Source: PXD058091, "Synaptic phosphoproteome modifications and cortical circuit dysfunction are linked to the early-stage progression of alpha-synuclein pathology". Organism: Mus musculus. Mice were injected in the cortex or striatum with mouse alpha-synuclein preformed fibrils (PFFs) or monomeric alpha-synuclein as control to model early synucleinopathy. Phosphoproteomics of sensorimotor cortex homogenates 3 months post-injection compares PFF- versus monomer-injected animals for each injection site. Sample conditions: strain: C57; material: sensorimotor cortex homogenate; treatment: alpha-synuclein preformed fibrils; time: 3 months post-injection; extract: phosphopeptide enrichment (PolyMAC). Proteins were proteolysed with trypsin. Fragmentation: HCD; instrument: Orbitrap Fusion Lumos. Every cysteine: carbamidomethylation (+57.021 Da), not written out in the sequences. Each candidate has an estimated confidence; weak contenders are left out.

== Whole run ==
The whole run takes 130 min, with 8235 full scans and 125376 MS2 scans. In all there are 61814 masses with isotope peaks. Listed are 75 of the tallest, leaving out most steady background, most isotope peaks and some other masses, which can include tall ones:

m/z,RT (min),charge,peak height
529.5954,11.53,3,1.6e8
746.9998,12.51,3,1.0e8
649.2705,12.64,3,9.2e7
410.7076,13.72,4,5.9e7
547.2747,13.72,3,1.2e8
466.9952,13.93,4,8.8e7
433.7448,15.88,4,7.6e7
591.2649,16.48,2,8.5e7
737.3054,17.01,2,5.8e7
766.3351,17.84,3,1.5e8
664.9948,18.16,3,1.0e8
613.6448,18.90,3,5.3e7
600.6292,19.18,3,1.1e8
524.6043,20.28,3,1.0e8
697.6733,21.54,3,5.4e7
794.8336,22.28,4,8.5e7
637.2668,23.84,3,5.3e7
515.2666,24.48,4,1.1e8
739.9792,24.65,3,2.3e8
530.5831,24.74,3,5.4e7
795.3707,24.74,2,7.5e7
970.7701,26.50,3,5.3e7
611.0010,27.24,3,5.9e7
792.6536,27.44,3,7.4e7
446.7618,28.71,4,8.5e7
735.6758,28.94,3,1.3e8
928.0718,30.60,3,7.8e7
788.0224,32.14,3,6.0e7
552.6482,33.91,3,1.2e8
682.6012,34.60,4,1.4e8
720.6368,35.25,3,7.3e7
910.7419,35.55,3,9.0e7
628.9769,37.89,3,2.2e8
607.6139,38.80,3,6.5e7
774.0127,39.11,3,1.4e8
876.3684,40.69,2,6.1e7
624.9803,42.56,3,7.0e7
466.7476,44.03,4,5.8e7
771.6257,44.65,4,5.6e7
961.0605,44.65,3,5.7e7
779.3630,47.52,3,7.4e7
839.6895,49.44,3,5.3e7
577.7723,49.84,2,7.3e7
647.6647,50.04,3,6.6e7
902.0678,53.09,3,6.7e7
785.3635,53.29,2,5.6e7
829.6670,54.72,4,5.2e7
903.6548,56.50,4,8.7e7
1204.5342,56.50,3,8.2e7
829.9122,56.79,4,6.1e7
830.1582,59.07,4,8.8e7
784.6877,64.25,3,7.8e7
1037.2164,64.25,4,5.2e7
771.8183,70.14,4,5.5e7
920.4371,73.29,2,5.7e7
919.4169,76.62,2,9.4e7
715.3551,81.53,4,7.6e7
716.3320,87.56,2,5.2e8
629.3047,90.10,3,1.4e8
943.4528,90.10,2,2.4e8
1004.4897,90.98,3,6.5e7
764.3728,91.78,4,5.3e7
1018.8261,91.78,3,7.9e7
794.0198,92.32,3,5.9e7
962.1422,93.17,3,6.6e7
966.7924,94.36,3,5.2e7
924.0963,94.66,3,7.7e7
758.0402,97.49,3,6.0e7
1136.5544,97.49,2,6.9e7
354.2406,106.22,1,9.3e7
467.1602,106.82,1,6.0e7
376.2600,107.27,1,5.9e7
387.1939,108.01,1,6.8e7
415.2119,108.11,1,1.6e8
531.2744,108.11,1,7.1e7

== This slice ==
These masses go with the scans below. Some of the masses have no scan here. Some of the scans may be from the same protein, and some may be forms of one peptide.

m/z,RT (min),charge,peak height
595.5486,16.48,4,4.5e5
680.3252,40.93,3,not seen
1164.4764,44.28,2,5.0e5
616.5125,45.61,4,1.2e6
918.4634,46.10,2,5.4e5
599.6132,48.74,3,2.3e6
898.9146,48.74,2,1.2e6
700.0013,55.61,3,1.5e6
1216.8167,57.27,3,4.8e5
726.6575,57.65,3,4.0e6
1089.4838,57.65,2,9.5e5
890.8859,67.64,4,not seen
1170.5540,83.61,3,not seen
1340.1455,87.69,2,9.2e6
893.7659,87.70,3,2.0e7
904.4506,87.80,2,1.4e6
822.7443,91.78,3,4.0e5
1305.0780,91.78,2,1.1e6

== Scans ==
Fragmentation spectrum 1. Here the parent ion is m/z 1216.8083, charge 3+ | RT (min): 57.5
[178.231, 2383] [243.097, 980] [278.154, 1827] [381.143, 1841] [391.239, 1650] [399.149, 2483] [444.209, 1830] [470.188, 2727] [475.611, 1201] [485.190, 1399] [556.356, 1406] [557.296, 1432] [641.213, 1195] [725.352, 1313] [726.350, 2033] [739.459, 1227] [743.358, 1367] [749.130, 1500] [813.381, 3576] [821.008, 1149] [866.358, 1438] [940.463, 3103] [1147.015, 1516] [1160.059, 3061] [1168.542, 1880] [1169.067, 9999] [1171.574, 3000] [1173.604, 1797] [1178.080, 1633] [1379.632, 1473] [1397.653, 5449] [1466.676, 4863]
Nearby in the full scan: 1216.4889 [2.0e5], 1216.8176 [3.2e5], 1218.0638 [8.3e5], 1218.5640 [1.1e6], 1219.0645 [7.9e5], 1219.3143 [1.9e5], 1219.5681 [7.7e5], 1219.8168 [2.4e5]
Candidate peptides: unassigned

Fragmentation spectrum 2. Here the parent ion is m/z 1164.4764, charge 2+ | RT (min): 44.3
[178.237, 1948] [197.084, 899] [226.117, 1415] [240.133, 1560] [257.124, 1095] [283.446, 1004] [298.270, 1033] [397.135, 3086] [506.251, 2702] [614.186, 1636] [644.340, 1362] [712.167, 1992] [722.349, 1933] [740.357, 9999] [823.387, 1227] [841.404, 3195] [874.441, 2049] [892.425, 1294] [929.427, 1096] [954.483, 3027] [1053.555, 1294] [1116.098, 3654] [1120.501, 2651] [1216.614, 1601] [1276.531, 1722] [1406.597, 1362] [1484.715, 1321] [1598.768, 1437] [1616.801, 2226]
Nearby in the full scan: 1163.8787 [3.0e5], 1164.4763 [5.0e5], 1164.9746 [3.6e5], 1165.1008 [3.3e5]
Candidate peptides:
1. GCDS[Phospho]PDPDTSYVLTPHTEEK: 85%
From: Isoform 3 of Myocyte-specific enhancer factor 2A (Mef2a, Q60929-3)
Assigned peaks: 506.251 y4; 740.357 y6; 841.404 y7; 954.483 y8; 1053.555 y9; 1216.614 y10; 1616.801 y14; 712.167 b6; 722.349 y6-18; 823.387 y7-18; 1598.768 y14-18; 614.186 b6-98

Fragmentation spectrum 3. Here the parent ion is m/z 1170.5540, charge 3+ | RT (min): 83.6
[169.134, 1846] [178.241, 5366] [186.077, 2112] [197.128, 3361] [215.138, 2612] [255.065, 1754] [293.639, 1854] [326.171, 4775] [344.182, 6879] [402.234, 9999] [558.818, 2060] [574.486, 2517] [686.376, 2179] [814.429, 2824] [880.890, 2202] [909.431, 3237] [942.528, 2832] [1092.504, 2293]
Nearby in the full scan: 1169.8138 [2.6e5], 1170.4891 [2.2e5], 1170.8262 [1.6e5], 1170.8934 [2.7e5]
Candidate peptides:
1. ITEIVNQLNALSS[Phospho]LDEDQDDCIKQANVPSAK picked at isotope +1: 15%
2. ITEIVNQLNALS[Phospho]SLDEDQDDCIKQANVPSAK picked at isotope +1: 15%
3. ITEIVN[Deamidated]QLNALS[Phospho]SLDEDQDDCIKQANVPSAK: 10%
4. ITEIVNQLN[Deamidated]ALS[Phospho]SLDEDQDDCIKQANVPSAK: 10%
From: EH domain-binding protein 1 (Ehbp1, Q69ZW3), if the peptide is right
Assigned peaks (first sequence): 402.234 y4; 686.376 y7; 814.429 y8; 942.528 y9; 909.431 y16(2+); 215.138 b2; 344.182 b3; 197.128 b2-18; 326.171 b3-18

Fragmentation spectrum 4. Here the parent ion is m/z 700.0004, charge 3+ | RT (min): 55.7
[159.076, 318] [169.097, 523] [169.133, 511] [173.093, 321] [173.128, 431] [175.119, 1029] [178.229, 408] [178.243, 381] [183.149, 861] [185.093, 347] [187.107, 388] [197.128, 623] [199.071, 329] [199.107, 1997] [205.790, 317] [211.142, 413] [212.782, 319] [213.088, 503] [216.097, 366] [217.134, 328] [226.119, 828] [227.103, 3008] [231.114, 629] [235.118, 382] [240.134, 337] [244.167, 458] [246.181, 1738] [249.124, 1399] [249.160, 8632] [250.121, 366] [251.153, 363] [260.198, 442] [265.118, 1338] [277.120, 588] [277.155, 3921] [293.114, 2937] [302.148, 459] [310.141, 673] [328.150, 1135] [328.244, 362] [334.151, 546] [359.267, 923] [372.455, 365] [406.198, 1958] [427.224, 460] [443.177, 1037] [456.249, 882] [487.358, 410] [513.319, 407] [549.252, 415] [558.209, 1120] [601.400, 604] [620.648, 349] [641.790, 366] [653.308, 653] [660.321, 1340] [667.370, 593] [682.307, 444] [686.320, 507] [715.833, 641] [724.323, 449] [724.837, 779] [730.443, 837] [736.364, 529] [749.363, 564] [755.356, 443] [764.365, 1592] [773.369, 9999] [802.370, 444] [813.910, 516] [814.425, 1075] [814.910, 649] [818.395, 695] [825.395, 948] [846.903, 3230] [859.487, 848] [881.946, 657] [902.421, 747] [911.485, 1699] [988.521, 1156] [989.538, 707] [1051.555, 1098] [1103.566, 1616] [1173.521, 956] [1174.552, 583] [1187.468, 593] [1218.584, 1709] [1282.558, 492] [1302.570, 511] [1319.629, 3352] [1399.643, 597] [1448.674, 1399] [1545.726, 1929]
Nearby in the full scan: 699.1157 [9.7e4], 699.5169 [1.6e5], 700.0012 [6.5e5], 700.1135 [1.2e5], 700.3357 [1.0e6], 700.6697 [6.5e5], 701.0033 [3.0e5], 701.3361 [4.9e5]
Candidate peptides:
1. IYEFPETDDEEENKLVK: 99%
From: Septin-7 (Septin7, O55131)
Assigned peaks: 246.181 y2; 359.267 y3; 487.358 y4; 601.400 y5; 730.443 y6; 859.487 y7; 988.521 y8; 1103.566 y9; 1218.584 y10; 1319.629 y11; 660.321 y11(2+); 1448.674 y12; 724.837 y12(2+); 1545.726 y13; 773.369 y13(2+); 846.903 y14(2+); 277.155 b2; 406.198 b3; 715.833 y12-18(2+); 764.365 y13-18(2+); 902.421 y15-18(2+); 249.160 a2; 199.107 internal-PE-28; 227.103 internal-PE; 249.124 internal-EF-28; 265.118 internal-YE-28; 277.120 internal-EF; 293.114 internal-YE; 310.141 internal-PET-18; 328.150 internal-PET; 443.177 internal-PETD

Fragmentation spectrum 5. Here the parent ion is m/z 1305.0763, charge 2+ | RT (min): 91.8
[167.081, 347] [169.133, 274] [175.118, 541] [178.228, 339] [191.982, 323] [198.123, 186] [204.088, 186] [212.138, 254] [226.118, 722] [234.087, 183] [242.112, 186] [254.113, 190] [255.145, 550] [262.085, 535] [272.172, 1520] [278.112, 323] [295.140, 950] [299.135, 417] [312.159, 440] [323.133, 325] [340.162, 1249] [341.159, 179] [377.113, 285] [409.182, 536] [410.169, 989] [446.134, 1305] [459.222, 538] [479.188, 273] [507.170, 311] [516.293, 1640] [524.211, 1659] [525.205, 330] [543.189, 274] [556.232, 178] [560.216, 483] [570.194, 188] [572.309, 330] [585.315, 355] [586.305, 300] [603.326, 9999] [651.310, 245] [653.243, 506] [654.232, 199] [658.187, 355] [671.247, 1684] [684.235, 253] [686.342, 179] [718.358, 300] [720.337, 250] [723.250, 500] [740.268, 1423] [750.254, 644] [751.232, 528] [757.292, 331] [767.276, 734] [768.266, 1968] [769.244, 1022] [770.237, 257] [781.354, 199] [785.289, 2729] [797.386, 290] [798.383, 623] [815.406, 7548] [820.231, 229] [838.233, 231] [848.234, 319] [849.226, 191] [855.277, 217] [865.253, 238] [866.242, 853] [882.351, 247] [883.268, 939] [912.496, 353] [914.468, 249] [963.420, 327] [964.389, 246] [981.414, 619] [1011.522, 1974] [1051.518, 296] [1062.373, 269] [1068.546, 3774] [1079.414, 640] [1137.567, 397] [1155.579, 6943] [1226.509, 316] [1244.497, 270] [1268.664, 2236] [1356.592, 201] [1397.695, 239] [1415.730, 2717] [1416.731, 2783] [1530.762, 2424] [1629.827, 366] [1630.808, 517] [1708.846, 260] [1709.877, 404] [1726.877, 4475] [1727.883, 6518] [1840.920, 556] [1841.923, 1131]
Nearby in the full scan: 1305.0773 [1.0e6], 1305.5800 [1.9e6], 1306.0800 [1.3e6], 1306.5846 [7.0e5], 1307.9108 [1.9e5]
Candidate peptides:
1. TCDS[Phospho]PQNPVDFISGPVPDSPFPR: 99%
From: Ubiquitin carboxyl-terminal hydrolase 10 (Usp10, P52479)
Assigned peaks: 175.118 y1; 272.172 y2; 516.293 y4; 603.326 y5; 718.358 y6; 815.406 y7; 914.468 y8; 1011.522 y9; 1068.546 y10; 1155.579 y11; 1268.664 y12; 1415.730 y13; 1530.762 y14; 1629.827 y15; 1726.877 y16; 1840.920 y17; 262.085 b2; 377.113 b3; 883.268 b7; 255.145 y2-17; 585.315 y5-18; 797.386 y7-18; 798.383 y7-17; 1051.518 y10-17; 1137.567 y11-18; 446.134 b4-98; 543.189 b5-98; 671.247 b6-98; 785.289 b7-98; 865.253 b7-18; 866.242 b7-17; 981.414 b9-98; 1356.592 b12-98; 198.123 internal-PQ-28; 226.118 internal-PQ; 242.112 internal-SGP; 340.162 internal-PQN; 459.222 internal-PVDF; 572.309 internal-PVDFI; 651.310 internal-PQNPVD; 1416.731 y13 13C; 1727.883 y16 13C; 1841.923 y17 13C

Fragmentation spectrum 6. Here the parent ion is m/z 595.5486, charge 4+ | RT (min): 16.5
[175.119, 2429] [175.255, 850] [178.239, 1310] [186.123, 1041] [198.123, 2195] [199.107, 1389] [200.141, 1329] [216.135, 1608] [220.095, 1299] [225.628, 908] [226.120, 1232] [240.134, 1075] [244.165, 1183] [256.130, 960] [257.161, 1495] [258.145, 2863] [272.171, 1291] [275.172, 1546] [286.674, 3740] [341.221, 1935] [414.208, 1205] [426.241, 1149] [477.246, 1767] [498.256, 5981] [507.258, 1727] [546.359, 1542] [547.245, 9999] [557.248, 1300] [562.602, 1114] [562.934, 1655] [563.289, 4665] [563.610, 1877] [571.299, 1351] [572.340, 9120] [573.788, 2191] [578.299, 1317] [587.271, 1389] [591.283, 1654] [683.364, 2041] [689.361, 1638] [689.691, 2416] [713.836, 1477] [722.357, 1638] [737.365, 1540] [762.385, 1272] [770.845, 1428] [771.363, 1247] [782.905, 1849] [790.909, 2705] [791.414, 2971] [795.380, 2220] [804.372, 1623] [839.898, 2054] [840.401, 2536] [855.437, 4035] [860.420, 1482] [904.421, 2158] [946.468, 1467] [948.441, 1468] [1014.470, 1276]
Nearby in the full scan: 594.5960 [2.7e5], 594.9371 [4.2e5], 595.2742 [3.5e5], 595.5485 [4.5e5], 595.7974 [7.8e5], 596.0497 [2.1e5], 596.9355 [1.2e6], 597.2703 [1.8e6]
Candidate peptides:
1. SKS[Phospho]QNKENLRPASSAEPTVQK: 55%
2. SKSQNKENLRPAS[Phospho]SAEPTVQK: 20%
3. SKSQNKENLRPASS[Phospho]AEPTVQK: 10%
4. S[Phospho]KSQNKENLRPASSAEPTVQK: 5%
From: Junctophilin-3 (Jph3, Q9ET77)
Assigned peaks (first sequence): 275.172 y2; 572.340 y5; 286.674 y5(2+); 573.788 y20(4+); 216.135 b2; 804.372 b14(2+); 839.898 b15(2+); 904.421 b16(2+); 257.161 y2-18; 258.145 y2-17; 683.364 y6-18; 198.123 b2-18; 199.107 b2-17; 795.380 b14-18(2+); 790.909 b15-98(2+); 855.437 b16-98(2+); 591.283 precursor-17(4+); 256.130 internal-PAS; 791.414 b15-98(2+) 13C; 840.401 b15(2+) 13C

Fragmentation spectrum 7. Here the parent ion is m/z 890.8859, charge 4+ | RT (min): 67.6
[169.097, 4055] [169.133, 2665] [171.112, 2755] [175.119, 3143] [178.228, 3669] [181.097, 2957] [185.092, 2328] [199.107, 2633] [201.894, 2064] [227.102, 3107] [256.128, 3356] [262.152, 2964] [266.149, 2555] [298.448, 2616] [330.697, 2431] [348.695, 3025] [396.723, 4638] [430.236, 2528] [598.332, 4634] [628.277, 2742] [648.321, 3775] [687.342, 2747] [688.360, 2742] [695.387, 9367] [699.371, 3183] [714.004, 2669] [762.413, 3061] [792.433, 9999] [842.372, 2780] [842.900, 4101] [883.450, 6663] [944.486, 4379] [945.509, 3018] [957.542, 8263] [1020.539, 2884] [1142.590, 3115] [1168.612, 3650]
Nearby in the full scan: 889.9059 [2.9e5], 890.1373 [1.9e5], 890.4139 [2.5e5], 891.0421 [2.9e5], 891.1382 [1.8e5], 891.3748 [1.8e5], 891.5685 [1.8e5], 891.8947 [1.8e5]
Candidate peptides:
1. KGTTPSDLT[Phospho]PDDS[Phospho]PLQSFPAS[Phospho]PTSTPPPAPASR: 20%
2. KGTTPSDLT[Phospho]PDDS[Phospho]PLQS[Phospho]FPASPTSTPPPAPASR: 15%
3. KGTTPSDLT[Phospho]PDDS[Phospho]PLQSFPASPTST[Phospho]PPPAPASR: 10%
4. KGTTPSDLT[Phospho]PDDSPLQS[Phospho]FPAS[Phospho]PTSTPPPAPASR: 5%
From: Junctophilin-3 (Jph3, Q9ET77), if the peptide is right
Assigned peaks (first sequence): 175.119 y1; 262.152 y2; 430.236 y4; 598.332 y6; 695.387 y7; 792.433 y8; 396.723 y8(2+); 687.342 b7; 169.097 b2-17; 883.450 b9-98; 256.128 internal-PAS; 266.149 internal-PPA

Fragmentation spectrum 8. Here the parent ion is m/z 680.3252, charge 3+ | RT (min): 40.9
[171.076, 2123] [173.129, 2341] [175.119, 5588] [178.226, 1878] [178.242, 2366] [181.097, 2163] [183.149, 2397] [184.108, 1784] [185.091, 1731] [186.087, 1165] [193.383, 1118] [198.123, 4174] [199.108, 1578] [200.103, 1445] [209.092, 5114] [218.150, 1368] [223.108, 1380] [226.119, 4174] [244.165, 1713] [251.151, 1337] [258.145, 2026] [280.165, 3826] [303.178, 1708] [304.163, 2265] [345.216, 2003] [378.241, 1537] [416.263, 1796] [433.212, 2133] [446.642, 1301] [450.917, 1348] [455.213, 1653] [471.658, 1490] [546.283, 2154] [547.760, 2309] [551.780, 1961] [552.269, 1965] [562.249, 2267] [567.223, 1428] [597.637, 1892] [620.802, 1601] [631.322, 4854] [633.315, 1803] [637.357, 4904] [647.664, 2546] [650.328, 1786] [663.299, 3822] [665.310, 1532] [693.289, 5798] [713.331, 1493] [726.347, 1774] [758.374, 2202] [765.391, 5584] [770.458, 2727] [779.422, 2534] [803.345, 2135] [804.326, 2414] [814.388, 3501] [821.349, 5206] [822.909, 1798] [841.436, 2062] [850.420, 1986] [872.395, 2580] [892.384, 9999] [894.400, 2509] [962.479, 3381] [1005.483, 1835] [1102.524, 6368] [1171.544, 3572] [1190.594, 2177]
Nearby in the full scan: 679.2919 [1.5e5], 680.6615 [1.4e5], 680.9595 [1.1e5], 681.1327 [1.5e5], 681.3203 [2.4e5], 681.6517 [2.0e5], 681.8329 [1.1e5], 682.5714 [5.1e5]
Candidate peptides:
1. NKGQLTKS[Phospho]PLAQMEEER: 98%
From: Septin-7 (Septin7, O55131)
Assigned peaks: 175.119 y1; 304.163 y2; 433.212 y3; 562.249 y4; 693.289 y5; 821.349 y6; 892.384 y7; 1005.483 y8; 1102.524 y9; 770.458 b7; 803.345 y6-18; 804.326 y6-17; 1171.544 y10-98; 650.328 y11-98(2+); 226.119 b2-17; 647.664 precursor-98(3+)

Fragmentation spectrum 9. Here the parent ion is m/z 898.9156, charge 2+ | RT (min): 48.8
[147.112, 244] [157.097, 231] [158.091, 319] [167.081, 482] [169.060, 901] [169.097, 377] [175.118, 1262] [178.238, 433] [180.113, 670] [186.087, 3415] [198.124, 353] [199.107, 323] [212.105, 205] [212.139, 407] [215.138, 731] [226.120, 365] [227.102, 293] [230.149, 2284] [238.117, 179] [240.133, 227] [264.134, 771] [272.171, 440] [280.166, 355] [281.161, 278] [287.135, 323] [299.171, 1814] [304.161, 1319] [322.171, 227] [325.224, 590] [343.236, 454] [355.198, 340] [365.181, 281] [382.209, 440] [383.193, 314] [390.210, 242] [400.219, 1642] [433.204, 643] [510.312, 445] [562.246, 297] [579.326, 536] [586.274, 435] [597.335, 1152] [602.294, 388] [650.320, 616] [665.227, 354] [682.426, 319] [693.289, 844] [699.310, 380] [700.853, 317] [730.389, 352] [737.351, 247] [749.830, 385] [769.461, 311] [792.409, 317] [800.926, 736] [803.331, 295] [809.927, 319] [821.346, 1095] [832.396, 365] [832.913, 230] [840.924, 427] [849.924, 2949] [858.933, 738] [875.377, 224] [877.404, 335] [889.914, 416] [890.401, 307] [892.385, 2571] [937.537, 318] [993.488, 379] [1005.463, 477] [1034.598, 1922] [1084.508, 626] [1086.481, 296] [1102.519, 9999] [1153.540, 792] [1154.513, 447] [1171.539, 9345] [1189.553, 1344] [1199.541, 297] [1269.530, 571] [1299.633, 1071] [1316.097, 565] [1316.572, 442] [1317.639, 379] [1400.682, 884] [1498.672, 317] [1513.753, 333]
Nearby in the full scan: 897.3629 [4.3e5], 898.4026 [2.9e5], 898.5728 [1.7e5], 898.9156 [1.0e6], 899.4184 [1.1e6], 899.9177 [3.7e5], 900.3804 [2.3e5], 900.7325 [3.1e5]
Relative to scan 8, the neutral mass is about 242.14 Da lighter. The peaks in common include scan 8's y2, y3, y4, y5, y6, y7, y8 and y9.
Candidate peptides:
1. GQLTKS[Phospho]PLAQMEEER: 99%
From: Septin-7 (Septin7, O55131)
Assigned peaks: 175.118 y1; 304.161 y2; 433.204 y3; 562.246 y4; 693.289 y5; 821.346 y6; 892.385 y7; 1005.463 y8; 1102.519 y9; 1269.530 y10; 699.310 y11(2+); 1498.672 y12; 749.830 y12(2+); 186.087 b2; 299.171 b3; 400.219 b4; 287.135 y2-17; 803.331 y6-18; 1084.508 y9-18; 1171.539 y10-98; 586.274 y10-98(2+); 1299.633 y11-98; 650.320 y11-98(2+); 1400.682 y12-98; 700.853 y12-98(2+); 1513.753 y13-98; 169.060 b2-17; 281.161 b3-18; 382.209 b4-18; 383.193 b4-17; 597.335 b6-98; 158.091 a2; 849.924 precursor-98(2+); 889.914 precursor-18(2+); 890.401 precursor-17(2+); 212.139 internal-TK-18; 215.138 internal-LT; 230.149 internal-TK; 325.224 internal-LTK-18; 343.236 internal-LTK

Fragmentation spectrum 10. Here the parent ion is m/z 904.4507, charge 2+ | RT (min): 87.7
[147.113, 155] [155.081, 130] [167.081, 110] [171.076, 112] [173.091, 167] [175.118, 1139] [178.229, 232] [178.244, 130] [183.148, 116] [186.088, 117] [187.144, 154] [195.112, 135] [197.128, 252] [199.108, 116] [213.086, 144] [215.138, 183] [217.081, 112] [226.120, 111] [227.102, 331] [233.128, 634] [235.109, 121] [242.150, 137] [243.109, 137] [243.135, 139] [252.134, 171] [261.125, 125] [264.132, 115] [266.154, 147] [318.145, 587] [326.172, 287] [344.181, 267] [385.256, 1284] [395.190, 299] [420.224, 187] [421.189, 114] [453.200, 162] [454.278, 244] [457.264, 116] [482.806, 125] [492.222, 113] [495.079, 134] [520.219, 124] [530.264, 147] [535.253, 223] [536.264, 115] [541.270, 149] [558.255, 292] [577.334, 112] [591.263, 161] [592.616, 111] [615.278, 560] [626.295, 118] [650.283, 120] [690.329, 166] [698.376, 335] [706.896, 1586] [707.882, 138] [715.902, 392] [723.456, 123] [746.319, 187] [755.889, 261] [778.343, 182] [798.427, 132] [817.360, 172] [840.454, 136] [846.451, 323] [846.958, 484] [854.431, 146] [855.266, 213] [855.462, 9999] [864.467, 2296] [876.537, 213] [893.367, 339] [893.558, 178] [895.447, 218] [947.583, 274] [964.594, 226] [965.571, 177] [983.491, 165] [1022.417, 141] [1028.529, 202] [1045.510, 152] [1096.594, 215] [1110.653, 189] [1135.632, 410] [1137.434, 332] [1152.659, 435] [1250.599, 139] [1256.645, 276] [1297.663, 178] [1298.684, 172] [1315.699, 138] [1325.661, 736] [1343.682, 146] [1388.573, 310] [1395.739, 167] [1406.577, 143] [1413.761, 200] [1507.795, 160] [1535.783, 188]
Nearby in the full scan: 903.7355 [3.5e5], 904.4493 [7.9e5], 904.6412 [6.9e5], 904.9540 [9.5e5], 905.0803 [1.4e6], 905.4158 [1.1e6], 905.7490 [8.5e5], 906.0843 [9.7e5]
Candidate peptides:
1. [Gln->pyro-Glu]-QSVPYGMAAVIRS[Phospho]PLR: 99%
From: Junctophilin-3 (Jph3, Q9ET77)
Assigned peaks: 175.118 y1; 385.256 y3; 755.889 y13(2+); 395.190 b4; 558.255 b5; 615.278 b6; 746.319 b7; 817.360 b8; 1256.645 b12; 454.278 y4-98; 723.456 y6-98; 893.558 y8-98; 964.594 y9-98; 482.806 y9-98(2+); 1152.659 y11-98; 706.896 y13-98(2+); 1325.661 b13-98; 1535.783 b15-98; 171.076 a2; 530.264 a5; 855.462 precursor-98(2+); 895.447 precursor-18(2+); 197.128 internal-VP; 233.128 internal-PY-28; 242.150 internal-AAV; 261.125 internal-PY; 318.145 internal-PYG; 520.219 internal-PYGMA; 536.264 internal-VIRS[Phospho]; 591.263 internal-PYGMAA

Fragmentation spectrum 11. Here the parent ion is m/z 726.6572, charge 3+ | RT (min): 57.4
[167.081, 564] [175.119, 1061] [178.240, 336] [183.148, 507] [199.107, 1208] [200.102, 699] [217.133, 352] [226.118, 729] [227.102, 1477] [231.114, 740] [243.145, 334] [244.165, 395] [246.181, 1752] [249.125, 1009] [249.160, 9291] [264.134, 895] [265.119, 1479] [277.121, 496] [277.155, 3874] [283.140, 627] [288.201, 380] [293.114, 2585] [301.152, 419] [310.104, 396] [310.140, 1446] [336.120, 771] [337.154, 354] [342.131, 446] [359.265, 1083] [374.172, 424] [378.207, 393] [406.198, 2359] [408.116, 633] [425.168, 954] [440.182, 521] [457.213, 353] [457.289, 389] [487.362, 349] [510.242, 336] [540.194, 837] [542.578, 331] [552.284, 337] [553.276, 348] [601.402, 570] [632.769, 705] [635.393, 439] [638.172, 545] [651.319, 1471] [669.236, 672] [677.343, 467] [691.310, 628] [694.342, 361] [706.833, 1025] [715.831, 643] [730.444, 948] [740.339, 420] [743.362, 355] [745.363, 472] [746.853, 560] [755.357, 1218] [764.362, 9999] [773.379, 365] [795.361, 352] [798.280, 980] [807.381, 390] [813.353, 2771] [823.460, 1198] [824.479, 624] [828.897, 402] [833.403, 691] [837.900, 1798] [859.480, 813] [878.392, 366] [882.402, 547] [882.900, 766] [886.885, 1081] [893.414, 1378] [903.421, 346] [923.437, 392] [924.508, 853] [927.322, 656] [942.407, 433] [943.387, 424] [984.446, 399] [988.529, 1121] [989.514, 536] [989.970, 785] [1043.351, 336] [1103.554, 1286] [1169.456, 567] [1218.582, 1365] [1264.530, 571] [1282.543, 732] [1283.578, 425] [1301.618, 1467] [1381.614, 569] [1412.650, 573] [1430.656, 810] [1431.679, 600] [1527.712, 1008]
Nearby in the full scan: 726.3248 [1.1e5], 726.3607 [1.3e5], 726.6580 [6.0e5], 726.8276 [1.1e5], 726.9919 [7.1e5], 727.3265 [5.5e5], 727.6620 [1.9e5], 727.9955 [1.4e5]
Compared with scan 4, this peptide measures about 79.97 Da heavier. Shared peaks include that scan's y3, y4, y5, y6, y7, y8, y9 and y10. Moved by the same mass, divided by the ion's charge: that scan's y13(2+) to 813.353, y14(2+) to 886.885.
Candidate peptides:
1. IYEFPET[Phospho]DDEEENKLVK: 99%
From: Septin-7 (Septin7, O55131)
Assigned peaks: 246.181 y2; 359.265 y3; 487.362 y4; 601.402 y5; 730.444 y6; 859.480 y7; 988.529 y8; 1103.554 y9; 552.284 y9(2+); 1218.582 y10; 813.353 y13(2+); 886.885 y14(2+); 277.155 b2; 406.198 b3; 1301.618 y11-98; 651.319 y11-98(2+); 1430.656 y12-98; 715.831 y12-98(2+); 1527.712 y13-98; 764.362 y13-98(2+); 837.900 y14-98(2+); 942.407 y15-18(2+); 249.160 a2; 378.207 a3; 199.107 internal-PE-28; 227.102 internal-PE; 243.145 internal-NK; 265.119 internal-YE-28; 293.114 internal-YE; 374.172 internal-EFP; 408.116 internal-PET[Phospho]; 440.182 internal-YEF; 638.172 internal-PET[Phospho]DD

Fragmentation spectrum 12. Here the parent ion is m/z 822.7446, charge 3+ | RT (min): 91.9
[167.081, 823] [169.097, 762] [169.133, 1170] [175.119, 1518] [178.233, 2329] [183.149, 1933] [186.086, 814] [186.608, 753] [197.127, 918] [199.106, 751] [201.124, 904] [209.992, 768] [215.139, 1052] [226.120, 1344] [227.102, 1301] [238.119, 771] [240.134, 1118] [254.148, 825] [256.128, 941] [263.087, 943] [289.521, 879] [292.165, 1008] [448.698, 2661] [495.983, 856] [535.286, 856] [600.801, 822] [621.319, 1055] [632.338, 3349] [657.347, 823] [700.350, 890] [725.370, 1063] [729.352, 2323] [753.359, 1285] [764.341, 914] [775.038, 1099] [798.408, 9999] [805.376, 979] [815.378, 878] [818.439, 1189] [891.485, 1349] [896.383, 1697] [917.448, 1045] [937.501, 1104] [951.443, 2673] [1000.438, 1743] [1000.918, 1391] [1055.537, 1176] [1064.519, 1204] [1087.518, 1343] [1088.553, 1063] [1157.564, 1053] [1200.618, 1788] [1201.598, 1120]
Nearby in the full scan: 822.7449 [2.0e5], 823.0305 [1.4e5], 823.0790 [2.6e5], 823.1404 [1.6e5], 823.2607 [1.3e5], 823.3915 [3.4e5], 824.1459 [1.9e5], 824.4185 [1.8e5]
Candidate peptides:
1. TSNALEKDLDLLASVPS[Phospho]PSSVSR: 90%
From: Stromal membrane-associated protein 2 (Smap2, Q7TN29)
Assigned peaks: 175.119 y1; 535.286 y5; 632.338 y6; 896.383 y8; 448.698 y8(2+); 1087.518 b10; 1200.618 b11; 600.801 b11(2+); 657.347 b12(2+); 798.408 y8-98; 1055.537 y11-98; 917.448 y17-17(2+)

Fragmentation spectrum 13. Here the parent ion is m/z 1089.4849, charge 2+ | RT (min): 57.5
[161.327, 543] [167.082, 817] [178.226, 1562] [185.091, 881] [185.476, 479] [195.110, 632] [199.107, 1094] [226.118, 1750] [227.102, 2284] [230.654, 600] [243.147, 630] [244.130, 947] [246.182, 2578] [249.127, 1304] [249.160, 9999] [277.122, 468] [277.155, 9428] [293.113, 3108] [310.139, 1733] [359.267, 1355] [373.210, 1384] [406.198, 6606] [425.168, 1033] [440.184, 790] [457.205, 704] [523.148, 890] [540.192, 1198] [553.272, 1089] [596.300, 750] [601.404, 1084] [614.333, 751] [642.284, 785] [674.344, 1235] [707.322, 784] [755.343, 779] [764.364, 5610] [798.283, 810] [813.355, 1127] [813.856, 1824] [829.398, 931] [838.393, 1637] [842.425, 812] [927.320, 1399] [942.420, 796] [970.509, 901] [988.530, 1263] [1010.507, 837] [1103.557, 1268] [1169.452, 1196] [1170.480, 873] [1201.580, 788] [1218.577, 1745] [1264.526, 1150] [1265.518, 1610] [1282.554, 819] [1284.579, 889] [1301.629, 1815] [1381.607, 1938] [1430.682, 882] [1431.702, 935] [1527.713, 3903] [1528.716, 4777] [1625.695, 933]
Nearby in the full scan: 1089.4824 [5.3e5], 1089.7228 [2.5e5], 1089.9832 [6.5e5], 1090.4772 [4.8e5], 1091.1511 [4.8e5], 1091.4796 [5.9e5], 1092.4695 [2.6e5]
Same neutral mass as scan 11, in a different charge state and at about the same time. Recurring here: scan 11's b3, y2, y3, y5, y8, y9, y10 and y13(2+).
Candidate peptides:
1. IYEFPET[Phospho]DDEEENKLVK: 99%
From: Septin-7 (Septin7, O55131)
Assigned peaks: 246.182 y2; 359.267 y3; 601.404 y5; 988.530 y8; 1103.557 y9; 1218.577 y10; 1625.695 y13; 813.355 y13(2+); 277.155 b2; 406.198 b3; 553.272 b4; 1301.629 y11-98; 1430.682 y12-98; 1527.713 y13-98; 764.364 y13-98(2+); 249.160 a2; 199.107 internal-PE-28; 227.102 internal-PE; 243.147 internal-NK; 293.113 internal-YE; 440.184 internal-YEF; 813.856 y13(2+) 13C; 1528.716 y13-98 13C

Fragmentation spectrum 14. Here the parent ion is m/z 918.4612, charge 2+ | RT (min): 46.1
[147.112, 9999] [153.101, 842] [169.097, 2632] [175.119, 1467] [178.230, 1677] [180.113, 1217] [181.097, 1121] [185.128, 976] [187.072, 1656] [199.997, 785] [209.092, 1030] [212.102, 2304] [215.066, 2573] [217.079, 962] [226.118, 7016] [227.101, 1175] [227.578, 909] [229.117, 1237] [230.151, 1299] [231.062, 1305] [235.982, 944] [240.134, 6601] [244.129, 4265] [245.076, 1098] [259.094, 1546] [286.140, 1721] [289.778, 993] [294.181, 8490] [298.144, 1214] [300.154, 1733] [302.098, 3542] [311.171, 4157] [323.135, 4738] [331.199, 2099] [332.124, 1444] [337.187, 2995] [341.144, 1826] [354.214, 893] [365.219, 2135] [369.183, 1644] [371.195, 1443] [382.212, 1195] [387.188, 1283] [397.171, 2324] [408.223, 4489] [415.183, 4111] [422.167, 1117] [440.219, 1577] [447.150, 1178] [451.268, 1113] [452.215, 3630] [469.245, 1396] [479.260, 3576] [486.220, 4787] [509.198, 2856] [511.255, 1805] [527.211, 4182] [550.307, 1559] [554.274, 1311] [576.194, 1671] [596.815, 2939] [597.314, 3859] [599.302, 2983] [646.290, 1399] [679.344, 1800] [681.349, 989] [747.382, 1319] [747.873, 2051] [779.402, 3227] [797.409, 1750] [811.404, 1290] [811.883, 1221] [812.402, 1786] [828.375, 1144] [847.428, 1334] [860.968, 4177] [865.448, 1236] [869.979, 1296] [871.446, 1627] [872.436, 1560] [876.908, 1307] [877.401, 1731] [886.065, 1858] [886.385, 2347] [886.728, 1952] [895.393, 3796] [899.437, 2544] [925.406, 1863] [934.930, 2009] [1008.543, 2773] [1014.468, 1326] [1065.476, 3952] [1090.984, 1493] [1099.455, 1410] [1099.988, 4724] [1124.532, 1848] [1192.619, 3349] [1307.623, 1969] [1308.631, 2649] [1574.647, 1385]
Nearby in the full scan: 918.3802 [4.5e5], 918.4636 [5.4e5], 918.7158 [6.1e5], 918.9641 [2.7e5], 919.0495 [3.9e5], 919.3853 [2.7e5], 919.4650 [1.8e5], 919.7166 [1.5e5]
Candidate peptides:
1. LDGELAITKPNVSS[Phospho]PSK: 50%
2. LDGELAITKPNVS[Phospho]SPSK: 40%
From: EH domain-binding protein 1 (Ehbp1, Q69ZW3)
Assigned peaks (first sequence): 147.112 y1; 331.199 y3; 895.393 y8; 1124.532 y10; 1308.631 y12; 229.117 b2; 286.140 b3; 415.183 b4; 599.302 b6; 797.409 y8-98; 397.171 b4-18; 387.188 a4

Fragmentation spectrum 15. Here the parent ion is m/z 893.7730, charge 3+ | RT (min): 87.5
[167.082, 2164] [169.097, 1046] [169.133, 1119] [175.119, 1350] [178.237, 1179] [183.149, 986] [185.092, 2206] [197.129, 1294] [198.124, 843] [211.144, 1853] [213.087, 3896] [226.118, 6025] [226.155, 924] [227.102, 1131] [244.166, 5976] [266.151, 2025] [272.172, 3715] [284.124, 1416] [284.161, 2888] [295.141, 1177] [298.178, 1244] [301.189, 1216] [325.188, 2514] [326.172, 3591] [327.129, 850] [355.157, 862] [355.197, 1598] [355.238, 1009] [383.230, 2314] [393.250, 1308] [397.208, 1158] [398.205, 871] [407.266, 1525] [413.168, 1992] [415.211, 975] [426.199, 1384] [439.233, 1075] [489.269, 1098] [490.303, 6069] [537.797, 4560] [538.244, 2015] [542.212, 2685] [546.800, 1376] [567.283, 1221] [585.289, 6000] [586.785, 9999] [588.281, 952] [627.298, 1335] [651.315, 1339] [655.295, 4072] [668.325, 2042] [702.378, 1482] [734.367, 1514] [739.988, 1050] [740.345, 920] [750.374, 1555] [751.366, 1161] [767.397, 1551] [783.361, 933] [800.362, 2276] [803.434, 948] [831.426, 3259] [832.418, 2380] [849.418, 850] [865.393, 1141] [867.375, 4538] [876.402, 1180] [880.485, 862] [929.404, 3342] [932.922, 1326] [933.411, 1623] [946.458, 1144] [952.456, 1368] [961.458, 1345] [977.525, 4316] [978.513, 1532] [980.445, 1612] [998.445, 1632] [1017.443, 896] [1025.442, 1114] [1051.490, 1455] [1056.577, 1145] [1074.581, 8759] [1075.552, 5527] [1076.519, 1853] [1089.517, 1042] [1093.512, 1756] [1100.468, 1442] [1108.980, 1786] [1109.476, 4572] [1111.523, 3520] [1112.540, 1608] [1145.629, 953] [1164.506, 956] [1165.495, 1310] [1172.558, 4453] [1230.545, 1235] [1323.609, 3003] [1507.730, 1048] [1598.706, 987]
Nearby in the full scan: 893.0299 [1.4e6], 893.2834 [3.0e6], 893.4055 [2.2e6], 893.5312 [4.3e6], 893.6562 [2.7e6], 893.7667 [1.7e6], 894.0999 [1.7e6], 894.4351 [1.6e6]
Candidate peptides:
1. GTGLQPGEEELPDIAPPLVT[Phospho]PDEPK: 90%
From: Ubiquitin carboxyl-terminal hydrolase 5 (Usp5, P56399)
Assigned peaks: 244.166 y2; 585.289 y5; 1172.558 y10; 586.785 y10(2+); 998.445 b10; 1111.523 b11; 1323.609 b13; 1507.730 b15; 226.155 y2-18; 355.197 y3-18; 567.283 y5-18; 668.325 y6-98; 767.397 y7-98; 880.485 y8-98; 977.525 y9-98; 489.269 y9-98(2+); 1074.581 y10-98; 537.797 y10-98(2+); 1145.629 y11-98; 832.418 y15-18(2+); 961.458 y17-18(2+); 439.233 b5-18; 1093.512 b11-18; 266.151 internal-APP; 284.124 internal-PGE; 326.172 internal-LPD; 397.208 internal-PDIA; 407.266 internal-PPLV; 413.168 internal-PGEE; 542.212 internal-PGEEE; 588.281 internal-PPLVT[Phospho]; 655.295 internal-PGEEEL

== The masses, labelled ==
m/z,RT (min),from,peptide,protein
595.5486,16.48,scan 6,SKS[Phospho]QNKENLRPASSAEPTVQK (site uncertain),Jph3
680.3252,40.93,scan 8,NKGQLTKS[Phospho]PLAQMEEER,Septin7
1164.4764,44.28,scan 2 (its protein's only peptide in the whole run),GCDS[Phospho]PDPDTSYVLTPHTEEK,Mef2a (rests on one peptide)
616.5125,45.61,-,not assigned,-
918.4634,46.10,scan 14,LDGELAITKPNVSS[Phospho]PSK (site uncertain),Ehbp1
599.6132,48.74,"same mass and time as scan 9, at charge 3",GQLTKS[Phospho]PLAQMEEER,Septin7
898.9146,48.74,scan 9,GQLTKS[Phospho]PLAQMEEER,Septin7
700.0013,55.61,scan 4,IYEFPETDDEEENKLVK,Septin7
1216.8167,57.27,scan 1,not assigned,-
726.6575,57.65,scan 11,IYEFPET[Phospho]DDEEENKLVK,Septin7
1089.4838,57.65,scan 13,IYEFPET[Phospho]DDEEENKLVK,Septin7
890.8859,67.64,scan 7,KGTTPSDLT[Phospho]PDDS[Phospho]PLQSFPAS[Phospho]PTSTPPPAPASR (only a guess),"Jph3, if the peptide is right"
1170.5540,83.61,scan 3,ITEIVNQLNALSS[Phospho]LDEDQDDCIKQANVPSAK picked at isotope +1 (only a guess),"Ehbp1, if the peptide is right"
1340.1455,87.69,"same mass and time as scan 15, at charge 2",GTGLQPGEEELPDIAPPLVT[Phospho]PDEPK,Usp5
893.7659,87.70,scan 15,GTGLQPGEEELPDIAPPLVT[Phospho]PDEPK,Usp5
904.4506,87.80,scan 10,[Gln->pyro-Glu]-QSVPYGMAAVIRS[Phospho]PLR,Jph3
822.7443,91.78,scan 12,TSNALEKDLDLLASVPS[Phospho]PSSVSR,Smap2
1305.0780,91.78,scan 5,TCDS[Phospho]PQNPVDFISGPVPDSPFPR,Usp10

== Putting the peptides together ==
- Scans 4, 8, 9, 11 and 13: 3 peptides of Septin-7 (Septin7, O55131). These scans cover residues 221-237 and 326-342 of its 436 residues.
- Scans 6 and 10: 2 peptides of Junctophilin-3 (Jph3, Q9ET77). These scans cover residues 146-161 and 652-672 of its 744 residues. Scan 7 may belong here too.